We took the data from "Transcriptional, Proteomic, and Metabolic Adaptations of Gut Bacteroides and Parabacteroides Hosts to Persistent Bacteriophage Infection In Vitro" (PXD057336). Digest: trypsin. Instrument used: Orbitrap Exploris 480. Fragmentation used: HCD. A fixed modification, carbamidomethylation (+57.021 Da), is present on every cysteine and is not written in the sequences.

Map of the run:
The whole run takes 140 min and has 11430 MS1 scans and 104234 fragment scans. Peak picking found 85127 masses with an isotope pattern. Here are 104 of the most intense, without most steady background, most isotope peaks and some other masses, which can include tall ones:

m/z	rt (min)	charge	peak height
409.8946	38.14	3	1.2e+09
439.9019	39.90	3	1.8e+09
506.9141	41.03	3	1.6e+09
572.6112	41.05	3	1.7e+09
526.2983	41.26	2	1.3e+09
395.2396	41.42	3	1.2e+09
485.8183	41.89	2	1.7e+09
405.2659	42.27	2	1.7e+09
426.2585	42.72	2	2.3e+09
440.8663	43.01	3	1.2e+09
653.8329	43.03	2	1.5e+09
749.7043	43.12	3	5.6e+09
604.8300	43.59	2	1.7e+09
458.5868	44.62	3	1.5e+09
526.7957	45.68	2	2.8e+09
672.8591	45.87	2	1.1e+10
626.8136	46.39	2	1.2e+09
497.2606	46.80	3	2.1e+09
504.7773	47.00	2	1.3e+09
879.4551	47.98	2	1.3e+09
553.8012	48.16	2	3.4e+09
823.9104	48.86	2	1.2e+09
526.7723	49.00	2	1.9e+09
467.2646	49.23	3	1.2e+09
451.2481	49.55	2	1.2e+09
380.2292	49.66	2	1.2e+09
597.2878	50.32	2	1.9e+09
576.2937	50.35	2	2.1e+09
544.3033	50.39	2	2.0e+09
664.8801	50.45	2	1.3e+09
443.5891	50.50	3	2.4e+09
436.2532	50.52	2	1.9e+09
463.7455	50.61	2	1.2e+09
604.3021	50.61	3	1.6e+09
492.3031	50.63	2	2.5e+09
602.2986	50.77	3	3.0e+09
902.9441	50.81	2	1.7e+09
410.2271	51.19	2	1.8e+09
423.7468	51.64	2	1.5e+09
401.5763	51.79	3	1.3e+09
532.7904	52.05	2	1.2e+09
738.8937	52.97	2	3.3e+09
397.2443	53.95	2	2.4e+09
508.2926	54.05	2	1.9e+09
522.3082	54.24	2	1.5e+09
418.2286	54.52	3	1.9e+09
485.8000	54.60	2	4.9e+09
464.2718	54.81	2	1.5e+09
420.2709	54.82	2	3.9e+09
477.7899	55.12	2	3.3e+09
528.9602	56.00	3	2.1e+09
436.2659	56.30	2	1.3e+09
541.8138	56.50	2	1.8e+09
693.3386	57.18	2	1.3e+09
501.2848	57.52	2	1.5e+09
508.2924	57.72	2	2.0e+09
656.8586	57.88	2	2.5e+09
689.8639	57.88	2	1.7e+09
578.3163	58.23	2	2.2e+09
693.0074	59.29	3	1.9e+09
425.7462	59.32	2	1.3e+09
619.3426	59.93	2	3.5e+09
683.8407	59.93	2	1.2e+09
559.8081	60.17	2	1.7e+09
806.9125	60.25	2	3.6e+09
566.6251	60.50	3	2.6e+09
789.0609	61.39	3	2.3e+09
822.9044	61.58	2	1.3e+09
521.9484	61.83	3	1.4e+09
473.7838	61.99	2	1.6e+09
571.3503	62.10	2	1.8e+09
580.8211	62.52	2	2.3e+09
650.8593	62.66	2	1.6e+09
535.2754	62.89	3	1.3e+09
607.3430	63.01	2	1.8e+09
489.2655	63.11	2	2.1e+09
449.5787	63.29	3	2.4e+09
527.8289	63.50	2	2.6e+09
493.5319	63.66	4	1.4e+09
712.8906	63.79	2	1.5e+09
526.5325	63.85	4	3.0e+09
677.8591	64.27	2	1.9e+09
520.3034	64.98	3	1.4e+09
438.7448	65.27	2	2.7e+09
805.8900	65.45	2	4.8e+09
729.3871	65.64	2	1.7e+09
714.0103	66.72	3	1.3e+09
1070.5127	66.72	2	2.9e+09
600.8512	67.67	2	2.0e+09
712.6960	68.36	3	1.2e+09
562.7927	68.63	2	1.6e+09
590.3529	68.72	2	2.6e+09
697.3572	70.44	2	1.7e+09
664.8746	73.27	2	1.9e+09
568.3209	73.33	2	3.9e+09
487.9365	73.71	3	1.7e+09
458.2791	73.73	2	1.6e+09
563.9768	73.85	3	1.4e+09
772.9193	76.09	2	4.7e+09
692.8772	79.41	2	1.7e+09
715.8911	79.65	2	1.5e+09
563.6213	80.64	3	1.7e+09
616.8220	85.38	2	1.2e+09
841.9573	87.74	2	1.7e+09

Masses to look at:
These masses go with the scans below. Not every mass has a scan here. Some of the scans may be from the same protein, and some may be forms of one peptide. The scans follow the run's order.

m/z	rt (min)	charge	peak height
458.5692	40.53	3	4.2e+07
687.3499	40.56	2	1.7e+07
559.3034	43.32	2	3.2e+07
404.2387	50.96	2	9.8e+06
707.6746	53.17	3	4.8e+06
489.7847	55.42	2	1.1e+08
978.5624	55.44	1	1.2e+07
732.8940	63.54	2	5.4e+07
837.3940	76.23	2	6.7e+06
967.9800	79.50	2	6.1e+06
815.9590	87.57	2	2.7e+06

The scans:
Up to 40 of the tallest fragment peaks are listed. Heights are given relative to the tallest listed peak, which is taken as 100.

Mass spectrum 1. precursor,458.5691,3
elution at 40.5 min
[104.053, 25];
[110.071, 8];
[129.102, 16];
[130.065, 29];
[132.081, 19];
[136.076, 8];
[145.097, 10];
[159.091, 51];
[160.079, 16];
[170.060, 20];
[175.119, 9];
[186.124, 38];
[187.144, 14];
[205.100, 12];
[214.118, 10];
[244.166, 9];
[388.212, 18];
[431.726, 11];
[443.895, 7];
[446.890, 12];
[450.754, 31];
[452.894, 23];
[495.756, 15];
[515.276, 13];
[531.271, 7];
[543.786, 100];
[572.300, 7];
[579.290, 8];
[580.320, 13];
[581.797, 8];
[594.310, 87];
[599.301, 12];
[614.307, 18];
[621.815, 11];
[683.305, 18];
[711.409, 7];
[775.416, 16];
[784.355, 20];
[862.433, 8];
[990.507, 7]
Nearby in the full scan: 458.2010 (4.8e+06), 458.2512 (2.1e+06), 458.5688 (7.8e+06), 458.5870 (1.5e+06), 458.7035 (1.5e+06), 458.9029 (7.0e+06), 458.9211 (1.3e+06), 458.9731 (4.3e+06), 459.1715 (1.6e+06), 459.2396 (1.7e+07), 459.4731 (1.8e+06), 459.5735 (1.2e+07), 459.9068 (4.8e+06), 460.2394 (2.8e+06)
Potential peptides:
1. WTGEGTSNRIPR (highly likely, 90%)
Protein: TonB-dependent receptor (EAJ06_08915, A0A4Q5HGS1, Bacteroides intestinalis)
Peak identities:
175.119,y(1)
450.754,y(8)(2+)
515.276,y(9)(2+)
543.786,y(10)(2+)
594.310,y(11)(2+)
452.894,parent-NH3(3+)
159.091,W immonium

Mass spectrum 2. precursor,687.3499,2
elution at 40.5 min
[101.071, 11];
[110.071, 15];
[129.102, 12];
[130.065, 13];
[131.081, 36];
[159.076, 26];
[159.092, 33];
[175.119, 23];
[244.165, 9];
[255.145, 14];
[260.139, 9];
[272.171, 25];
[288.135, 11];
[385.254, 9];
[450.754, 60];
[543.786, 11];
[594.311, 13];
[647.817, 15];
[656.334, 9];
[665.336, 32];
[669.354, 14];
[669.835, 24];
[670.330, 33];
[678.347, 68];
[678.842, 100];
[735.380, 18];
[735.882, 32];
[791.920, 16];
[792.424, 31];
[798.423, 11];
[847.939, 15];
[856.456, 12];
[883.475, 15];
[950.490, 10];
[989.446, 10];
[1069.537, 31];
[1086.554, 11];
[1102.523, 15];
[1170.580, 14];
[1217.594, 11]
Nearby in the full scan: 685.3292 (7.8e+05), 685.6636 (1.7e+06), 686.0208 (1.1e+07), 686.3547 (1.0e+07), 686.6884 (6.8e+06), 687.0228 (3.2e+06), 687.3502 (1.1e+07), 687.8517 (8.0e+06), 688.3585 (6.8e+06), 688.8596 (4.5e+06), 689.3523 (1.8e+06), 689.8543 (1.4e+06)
The same neutral mass as scan 1, in a different charge state and at about the same time. Shared peaks include scan 1's y(1), y(8)(2+), y(10)(2+) and y(11)(2+).
Potential peptides:
1. WTGEGTSNRIPR (almost certain, 99%)
Protein: TonB-dependent receptor (EAJ06_08915, A0A4Q5HGS1, Bacteroides intestinalis)
Peak identities:
175.119,y(1)
272.171,y(2)
385.254,y(3)
450.754,y(8)(2+)
1086.554,y(10)
543.786,y(10)(2+)
594.311,y(11)(2+)
288.135,b(2)
989.446,b(9)
1102.523,b(10)
255.145,y(2)-NH3
883.475,y(8)-NH3
1069.537,y(10)-NH3
1170.580,y(11)-NH3
260.139,a(2)
678.347,parent-H2O(2+)
678.842,parent-NH3(2+)
131.081,internal-TG-CO
159.076,internal-TG
159.092,W immonium

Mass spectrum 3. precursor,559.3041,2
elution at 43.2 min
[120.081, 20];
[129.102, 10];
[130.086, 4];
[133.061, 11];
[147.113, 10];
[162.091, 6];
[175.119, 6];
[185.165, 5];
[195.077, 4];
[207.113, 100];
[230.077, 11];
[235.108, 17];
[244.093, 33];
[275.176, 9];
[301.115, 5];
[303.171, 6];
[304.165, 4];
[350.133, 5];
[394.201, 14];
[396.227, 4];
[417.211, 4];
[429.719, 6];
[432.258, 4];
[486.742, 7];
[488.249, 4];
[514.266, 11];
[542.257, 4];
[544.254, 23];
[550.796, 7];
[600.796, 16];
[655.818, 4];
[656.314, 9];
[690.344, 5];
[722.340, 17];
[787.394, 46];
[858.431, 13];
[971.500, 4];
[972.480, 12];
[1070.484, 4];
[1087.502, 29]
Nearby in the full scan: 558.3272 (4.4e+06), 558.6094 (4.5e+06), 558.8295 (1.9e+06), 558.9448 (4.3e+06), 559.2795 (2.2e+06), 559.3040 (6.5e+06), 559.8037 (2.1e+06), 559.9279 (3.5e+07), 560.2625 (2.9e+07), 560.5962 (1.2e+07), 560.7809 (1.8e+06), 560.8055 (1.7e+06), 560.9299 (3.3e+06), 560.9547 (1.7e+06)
Potential peptides:
1. RPEWLTSTK (about even, 60%)
Protein: TonB-dependent receptor (EAJ06_08915, A0A4Q5HGS1, Bacteroides intestinalis), if the peptide is right
Peak identities:
147.113,y(1)
971.500,b(8)
129.102,y(1)-H2O
130.086,y(1)-NH3
550.796,parent-NH3(2+)

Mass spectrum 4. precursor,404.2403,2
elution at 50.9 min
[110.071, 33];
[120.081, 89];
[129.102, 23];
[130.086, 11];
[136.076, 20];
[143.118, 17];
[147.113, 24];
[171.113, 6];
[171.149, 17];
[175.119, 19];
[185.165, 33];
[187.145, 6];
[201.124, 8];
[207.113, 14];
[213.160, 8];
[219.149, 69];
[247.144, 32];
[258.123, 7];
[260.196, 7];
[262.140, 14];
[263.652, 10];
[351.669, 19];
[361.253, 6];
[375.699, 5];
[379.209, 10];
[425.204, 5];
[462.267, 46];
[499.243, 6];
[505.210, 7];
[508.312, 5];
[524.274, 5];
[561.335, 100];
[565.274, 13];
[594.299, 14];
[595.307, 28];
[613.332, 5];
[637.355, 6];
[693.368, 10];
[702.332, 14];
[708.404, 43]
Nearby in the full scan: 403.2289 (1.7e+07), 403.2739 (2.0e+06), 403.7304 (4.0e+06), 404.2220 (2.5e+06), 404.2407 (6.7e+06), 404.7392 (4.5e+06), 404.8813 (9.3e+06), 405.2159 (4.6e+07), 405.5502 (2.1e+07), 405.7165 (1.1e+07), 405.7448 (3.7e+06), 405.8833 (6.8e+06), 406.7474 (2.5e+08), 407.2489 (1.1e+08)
Potential peptides:
1. VFVSSLR (almost certain, 98%)
Protein: TonB-dependent receptor (EAJ06_08915, A0A4Q5HGS1, Bacteroides intestinalis)
Peak identities:
175.119,y(1)
462.267,y(4)
561.335,y(5)
708.404,y(6)
247.144,b(2)
219.149,a(2)
201.124,internal-SL
120.081,F immonium

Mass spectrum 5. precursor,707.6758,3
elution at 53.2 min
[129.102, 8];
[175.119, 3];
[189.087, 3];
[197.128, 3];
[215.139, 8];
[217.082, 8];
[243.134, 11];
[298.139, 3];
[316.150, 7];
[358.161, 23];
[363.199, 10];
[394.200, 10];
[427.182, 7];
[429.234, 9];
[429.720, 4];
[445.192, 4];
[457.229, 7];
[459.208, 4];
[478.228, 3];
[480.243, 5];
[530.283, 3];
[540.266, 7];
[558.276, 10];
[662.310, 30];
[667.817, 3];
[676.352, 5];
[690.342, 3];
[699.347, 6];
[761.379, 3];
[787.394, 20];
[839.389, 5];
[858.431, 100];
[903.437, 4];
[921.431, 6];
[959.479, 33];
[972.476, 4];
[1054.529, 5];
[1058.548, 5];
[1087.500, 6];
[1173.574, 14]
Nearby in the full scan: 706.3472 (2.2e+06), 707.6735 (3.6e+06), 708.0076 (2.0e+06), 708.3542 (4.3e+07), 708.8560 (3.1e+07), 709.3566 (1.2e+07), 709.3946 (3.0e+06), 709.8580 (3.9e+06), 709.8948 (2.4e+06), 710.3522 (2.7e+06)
Potential peptides:
1. IELAFMQQTSNGMTEKHR (less likely, 35%)
Protein: RteC protein (GA398_12925, A0A7J5PVM8, Bacteroides xylanisolvens), if the peptide is right
Peak identities:
175.119,y(1)
858.431,y(7)
429.720,y(7)(2+)
972.476,y(8)
243.134,b(2)
478.228,y(8)-NH3(2+)
839.389,y(14)-NH3(2+)
215.139,a(2)

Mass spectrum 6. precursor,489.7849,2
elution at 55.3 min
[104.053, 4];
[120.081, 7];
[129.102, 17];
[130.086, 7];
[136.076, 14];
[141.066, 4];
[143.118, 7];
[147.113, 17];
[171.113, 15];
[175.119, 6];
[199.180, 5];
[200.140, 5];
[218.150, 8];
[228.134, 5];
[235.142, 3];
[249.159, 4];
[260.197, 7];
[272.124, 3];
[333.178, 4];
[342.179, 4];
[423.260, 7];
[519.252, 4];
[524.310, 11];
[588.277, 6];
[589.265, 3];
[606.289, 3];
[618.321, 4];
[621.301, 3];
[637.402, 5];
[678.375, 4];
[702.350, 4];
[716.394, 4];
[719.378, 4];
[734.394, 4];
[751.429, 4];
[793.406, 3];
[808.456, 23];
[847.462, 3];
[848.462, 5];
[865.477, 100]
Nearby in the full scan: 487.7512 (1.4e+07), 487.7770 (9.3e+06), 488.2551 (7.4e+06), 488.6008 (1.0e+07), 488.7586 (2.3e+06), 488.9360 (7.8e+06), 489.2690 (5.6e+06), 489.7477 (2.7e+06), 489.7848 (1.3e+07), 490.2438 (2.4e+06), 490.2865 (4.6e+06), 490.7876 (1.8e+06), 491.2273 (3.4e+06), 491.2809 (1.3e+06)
Potential peptides:
1. IGGNLTYLK (almost certain, 99%)
Protein: TonB-dependent receptor (EAJ06_08915, A0A4Q5HGS1, Bacteroides intestinalis)
Peak identities:
147.113,y(1)
260.197,y(2)
423.260,y(3)
524.310,y(4)
751.429,y(6)
808.456,y(7)
865.477,y(8)
171.113,b(2)
228.134,b(3)
342.179,b(4)
719.378,b(7)
129.102,y(1)-H2O
130.086,y(1)-NH3
847.462,y(8)-H2O
702.350,b(7)-NH3
143.118,a(2)
200.140,a(3)
136.076,Y immonium

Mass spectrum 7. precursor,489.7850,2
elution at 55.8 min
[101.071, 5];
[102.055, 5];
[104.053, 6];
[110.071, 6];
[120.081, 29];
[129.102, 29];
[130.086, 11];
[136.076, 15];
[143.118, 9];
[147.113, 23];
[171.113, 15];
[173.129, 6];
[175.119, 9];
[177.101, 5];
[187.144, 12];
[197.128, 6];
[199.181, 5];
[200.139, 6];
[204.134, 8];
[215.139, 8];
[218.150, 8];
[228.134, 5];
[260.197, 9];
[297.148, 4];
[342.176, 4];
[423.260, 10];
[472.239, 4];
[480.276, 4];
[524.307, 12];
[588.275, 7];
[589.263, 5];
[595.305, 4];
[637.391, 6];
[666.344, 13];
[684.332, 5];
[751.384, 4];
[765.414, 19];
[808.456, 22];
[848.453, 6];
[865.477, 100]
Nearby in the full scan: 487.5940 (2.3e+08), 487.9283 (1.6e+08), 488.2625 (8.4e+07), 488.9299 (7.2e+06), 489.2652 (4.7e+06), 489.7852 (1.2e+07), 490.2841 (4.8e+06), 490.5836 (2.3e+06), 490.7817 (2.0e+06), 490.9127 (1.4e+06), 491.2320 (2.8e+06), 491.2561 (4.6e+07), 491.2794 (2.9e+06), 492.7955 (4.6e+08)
Same precursor as scan 6 and at about the same time. Recurring here: that scan's b(3), b(4), y(1), y(2), y(3), y(4), y(7) and y(8).
Potential peptides:
1. IGGNLTYLK (almost certain, 99%)
Protein: TonB-dependent receptor (EAJ06_08915, A0A4Q5HGS1, Bacteroides intestinalis)
Peak identities:
147.113,y(1)
260.197,y(2)
423.260,y(3)
524.307,y(4)
637.391,y(5)
808.456,y(7)
865.477,y(8)
171.113,b(2)
228.134,b(3)
342.176,b(4)
129.102,y(1)-H2O
130.086,y(1)-NH3
848.453,y(8)-NH3
143.118,a(2)
200.139,a(3)
187.144,internal-LT-CO
197.128,internal-LT-H2O
215.139,internal-LT
136.076,Y immonium

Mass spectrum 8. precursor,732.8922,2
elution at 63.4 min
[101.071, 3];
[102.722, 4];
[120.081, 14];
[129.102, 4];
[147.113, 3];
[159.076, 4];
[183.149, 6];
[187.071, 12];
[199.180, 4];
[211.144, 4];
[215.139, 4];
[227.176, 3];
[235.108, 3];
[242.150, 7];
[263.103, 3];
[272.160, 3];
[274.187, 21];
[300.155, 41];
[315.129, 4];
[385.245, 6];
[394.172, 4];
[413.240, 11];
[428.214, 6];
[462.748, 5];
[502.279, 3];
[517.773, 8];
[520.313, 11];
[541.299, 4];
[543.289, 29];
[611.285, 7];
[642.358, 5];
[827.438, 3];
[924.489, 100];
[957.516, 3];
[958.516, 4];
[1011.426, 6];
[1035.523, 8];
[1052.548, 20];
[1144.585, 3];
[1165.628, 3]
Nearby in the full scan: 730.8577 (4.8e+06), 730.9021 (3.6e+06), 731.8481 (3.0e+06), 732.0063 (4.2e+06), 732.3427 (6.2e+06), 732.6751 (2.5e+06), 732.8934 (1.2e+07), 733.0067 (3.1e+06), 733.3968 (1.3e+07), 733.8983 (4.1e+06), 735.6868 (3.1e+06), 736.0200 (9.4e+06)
Potential peptides:
1. GELIQPNAVPGDVR (almost certain, 99%)
Protein: TonB-dependent receptor (EAJ06_08915, A0A4Q5HGS1, Bacteroides intestinalis)
Peak identities:
274.187,y(2)
543.289,y(5)
642.358,y(6)
827.438,y(8)
924.489,y(9)
462.748,y(9)(2+)
1052.548,y(10)
1165.628,y(11)
187.071,b(2)
300.155,b(3)
413.240,b(4)
541.299,b(5)
1035.523,y(10)-NH3
517.773,y(10)-H2O(2+)
159.076,a(2)
272.160,a(3)
385.245,a(4)
199.180,internal-LI-CO
227.176,internal-LI
242.150,internal-IQ
101.071,Q immonium

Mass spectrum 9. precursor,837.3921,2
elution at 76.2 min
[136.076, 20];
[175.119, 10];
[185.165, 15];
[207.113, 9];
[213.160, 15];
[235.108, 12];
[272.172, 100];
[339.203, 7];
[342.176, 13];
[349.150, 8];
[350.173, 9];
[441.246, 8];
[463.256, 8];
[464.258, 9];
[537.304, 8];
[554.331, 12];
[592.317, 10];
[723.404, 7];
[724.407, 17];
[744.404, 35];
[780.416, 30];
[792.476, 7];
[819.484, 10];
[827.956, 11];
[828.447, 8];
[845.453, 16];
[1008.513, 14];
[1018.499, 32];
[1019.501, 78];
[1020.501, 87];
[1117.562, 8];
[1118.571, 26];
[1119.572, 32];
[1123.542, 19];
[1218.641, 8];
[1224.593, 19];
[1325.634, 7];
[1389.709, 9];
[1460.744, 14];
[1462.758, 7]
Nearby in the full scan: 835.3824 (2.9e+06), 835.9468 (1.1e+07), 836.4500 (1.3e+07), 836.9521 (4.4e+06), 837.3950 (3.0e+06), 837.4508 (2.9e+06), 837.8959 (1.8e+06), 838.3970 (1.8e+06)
Potential peptides:
1. YANTTDYTPIFDPR (almost certain, 99%)
Protein: TonB-dependent receptor (EAJ06_08915, A0A4Q5HGS1, Bacteroides intestinalis)
Peak identities:
175.119,y(1)
272.172,y(2)
744.404,y(6)
845.453,y(7)
1008.513,y(8)
1123.542,y(9)
1224.593,y(10)
1325.634,y(11)
235.108,b(2)
349.150,b(3)
207.113,a(2)
136.076,Y immonium

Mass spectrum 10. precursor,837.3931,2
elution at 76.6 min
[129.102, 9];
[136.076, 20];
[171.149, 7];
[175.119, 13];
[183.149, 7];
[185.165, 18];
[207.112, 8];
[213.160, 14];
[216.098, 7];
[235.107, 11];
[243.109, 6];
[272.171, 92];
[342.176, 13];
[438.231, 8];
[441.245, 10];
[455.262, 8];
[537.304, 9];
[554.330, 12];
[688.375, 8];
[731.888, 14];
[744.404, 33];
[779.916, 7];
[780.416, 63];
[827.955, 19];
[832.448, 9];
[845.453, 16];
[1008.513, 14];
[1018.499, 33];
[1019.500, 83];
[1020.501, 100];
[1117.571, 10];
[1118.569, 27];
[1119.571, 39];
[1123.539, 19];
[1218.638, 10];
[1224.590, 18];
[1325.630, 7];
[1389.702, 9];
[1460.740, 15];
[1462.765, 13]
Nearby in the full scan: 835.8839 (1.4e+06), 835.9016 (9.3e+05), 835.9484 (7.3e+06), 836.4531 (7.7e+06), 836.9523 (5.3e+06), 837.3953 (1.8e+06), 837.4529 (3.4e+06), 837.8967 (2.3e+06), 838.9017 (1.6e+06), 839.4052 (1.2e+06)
Same precursor as scan 9 and at about the same time. Shared peaks include scan 9's y(1), y(2), y(6), y(7), y(8), y(9), y(10) and y(11).
Potential peptides:
1. YANTTDYTPIFDPR (almost certain, 99%)
Protein: TonB-dependent receptor (EAJ06_08915, A0A4Q5HGS1, Bacteroides intestinalis)
Peak identities:
175.119,y(1)
272.171,y(2)
744.404,y(6)
845.453,y(7)
1008.513,y(8)
1123.539,y(9)
1224.590,y(10)
1325.630,y(11)
235.107,b(2)
207.112,a(2)
136.076,Y immonium
Probably co-isolated: IVAGNVVPLMTSEGQR, charge 2, m/z 835.94; its peaks: b(2) 213.160, b(5) 455.262, b(6) 554.330, y(9) 1018.499, y(10) 1117.571

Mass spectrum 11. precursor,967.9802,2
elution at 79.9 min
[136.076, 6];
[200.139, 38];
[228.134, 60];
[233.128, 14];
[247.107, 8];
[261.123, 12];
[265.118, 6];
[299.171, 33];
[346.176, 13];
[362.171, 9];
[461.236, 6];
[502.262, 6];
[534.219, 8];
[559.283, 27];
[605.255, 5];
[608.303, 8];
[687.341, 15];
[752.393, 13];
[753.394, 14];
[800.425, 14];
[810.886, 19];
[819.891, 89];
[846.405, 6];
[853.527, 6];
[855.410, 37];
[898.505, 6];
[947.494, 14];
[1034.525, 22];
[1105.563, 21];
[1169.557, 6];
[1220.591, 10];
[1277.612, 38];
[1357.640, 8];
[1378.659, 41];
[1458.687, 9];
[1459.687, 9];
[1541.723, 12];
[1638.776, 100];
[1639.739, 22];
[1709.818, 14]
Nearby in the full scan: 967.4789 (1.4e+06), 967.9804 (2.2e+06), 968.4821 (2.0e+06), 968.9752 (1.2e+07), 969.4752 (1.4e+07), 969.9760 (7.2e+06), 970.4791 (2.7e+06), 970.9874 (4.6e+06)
Potential peptides:
1. YTVLTSTGNNYIFGAGEK (highly likely, 90%)
Protein: TonB-dependent receptor (EAJ06_08915, A0A4Q5HGS1, Bacteroides intestinalis)
Peak identities:
461.236,y(5)
608.303,y(6)
1169.557,y(11)
1357.640,y(13)
1458.687,y(14)
265.118,b(2)
247.107,b(2)-H2O
346.176,b(3)-H2O
136.076,Y immonium
1459.687,y(14)+i
Probably co-isolated: NIAPYTGDASFLQGPTER, charge 2, m/z 968.97; its peaks: b(2) 228.134, b(3) 299.171, y(4) 502.262, b(5) 559.283, y(6) 687.341, y(7) 800.425, y(8) 947.494, y(9) 1034.525, y(10) 1105.563, y(11) 1220.591, y(12) 1277.612, b(13) 1378.659, y(14) 1541.723, y(15) 1638.776, y(16) 1709.818

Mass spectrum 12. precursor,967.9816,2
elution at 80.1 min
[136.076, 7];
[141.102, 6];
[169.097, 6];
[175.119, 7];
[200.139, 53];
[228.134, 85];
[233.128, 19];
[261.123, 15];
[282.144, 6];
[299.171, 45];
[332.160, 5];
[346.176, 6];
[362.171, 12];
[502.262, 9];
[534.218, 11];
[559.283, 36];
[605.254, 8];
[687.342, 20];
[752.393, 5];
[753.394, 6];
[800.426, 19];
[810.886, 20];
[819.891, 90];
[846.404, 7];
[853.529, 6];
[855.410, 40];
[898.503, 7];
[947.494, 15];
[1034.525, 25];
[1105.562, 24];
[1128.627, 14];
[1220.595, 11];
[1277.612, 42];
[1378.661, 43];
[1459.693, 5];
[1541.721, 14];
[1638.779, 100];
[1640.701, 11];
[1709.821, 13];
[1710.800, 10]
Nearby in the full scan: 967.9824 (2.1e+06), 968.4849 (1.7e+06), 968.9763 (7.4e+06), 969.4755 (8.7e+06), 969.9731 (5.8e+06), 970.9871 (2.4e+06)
Potential peptides:
1. YTVLTSTGNNYIFGAGEK (about even, 60%)
2. VQYPWMEKRGTNVNGR (less likely, 15%)
More than one sequence is compatible with the scan.
Protein: TonB-dependent receptor (EAJ06_08915, A0A4Q5HGS1, Bacteroides intestinalis), if the peptide is right
Peak identities for the leading candidate:
346.176,b(3)-H2O
136.076,Y immonium
Probably co-isolated: NIAPYTGDASFLQGPTER, charge 2, m/z 968.97; its peaks: y(1) 175.119, b(2) 228.134, b(3) 299.171, y(4) 502.262, b(5) 559.283, y(6) 687.342, y(7) 800.426, y(8) 947.494, y(9) 1034.525, y(10) 1105.562, y(11) 1220.595, y(12) 1277.612, b(13) 1378.661, y(14) 1541.721, y(15) 1638.779, y(16) 1709.821

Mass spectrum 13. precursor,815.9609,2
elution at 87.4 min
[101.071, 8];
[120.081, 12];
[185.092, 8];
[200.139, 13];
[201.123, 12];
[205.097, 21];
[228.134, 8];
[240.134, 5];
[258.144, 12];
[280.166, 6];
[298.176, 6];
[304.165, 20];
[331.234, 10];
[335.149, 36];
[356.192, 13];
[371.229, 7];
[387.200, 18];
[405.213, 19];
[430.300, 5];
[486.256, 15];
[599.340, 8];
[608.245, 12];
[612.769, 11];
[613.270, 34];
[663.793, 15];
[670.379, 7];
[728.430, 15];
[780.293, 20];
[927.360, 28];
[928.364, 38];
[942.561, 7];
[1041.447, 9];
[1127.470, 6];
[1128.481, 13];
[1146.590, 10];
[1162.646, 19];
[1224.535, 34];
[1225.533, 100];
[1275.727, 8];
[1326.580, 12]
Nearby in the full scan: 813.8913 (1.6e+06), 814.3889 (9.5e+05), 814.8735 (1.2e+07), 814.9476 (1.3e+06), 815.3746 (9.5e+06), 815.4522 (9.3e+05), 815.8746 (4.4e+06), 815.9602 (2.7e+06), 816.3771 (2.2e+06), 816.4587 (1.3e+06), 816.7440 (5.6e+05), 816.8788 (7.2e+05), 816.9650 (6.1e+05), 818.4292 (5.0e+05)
Potential peptides:
1. NIQIGYTLPAALTQK (more likely than not, 65%)
2. NIQLGYTLPAALTQK (less likely, 25%)
Leucine and isoleucine cannot be told apart here.
Protein: TonB-dependent receptor (EAJ06_08915, A0A4Q5HGS1, Bacteroides intestinalis)
Peak identities for the leading candidate:
728.430,y(7)
942.561,y(9)
1162.646,y(11)
1275.727,y(12)
228.134,b(2)
356.192,b(3)
258.144,y(2)-NH3
200.139,a(2)
101.071,Q immonium
Probably co-isolated: FGVTPSIFGDASDCR, charge 2, m/z 814.87; its peaks: b(2) 205.097, b(3) 304.165, y(2) 335.149, b(4) 405.213, y(5) 608.245, y(7) 780.293, y(8) 927.360, y(11) 1224.535

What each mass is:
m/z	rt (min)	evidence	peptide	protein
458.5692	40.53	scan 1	WTGEGTSNRIPR	TonB-dependent receptor (A0A4Q5HGS1)
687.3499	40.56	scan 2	WTGEGTSNRIPR	TonB-dependent receptor (A0A4Q5HGS1)
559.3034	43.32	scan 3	RPEWLTSTK (uncertain)	TonB-dependent receptor (A0A4Q5HGS1), if the peptide is right
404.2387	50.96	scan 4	VFVSSLR	TonB-dependent receptor (A0A4Q5HGS1)
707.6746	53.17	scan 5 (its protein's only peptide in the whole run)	IELAFMQQTSNGMTEKHR (only a guess)	RteC protein (A0A7J5PVM8), if the peptide is right (rests on one peptide)
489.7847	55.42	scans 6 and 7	IGGNLTYLK	TonB-dependent receptor (A0A4Q5HGS1)
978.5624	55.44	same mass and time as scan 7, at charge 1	IGGNLTYLK	TonB-dependent receptor (A0A4Q5HGS1)
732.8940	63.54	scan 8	GELIQPNAVPGDVR	TonB-dependent receptor (A0A4Q5HGS1)
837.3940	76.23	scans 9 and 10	YANTTDYTPIFDPR	TonB-dependent receptor (A0A4Q5HGS1)
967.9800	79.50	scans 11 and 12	YTVLTSTGNNYIFGAGEK	TonB-dependent receptor (A0A4Q5HGS1)
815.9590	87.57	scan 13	NIQIGYTLPAALTQK (I or L uncertain)	TonB-dependent receptor (A0A4Q5HGS1)

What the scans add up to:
- Scans 1, 2, 4, 6, 7, 8, 9, 10, 11 and 13: 7 peptides of TonB-dependent receptor (EAJ06_08915, A0A4Q5HGS1, Bacteroides intestinalis). These scans cover residues 419-432, 679-696, 790-798, 857-870, 944-955 and 981-1002 of its 1051 residues. Scans 3 and 12 may belong here too.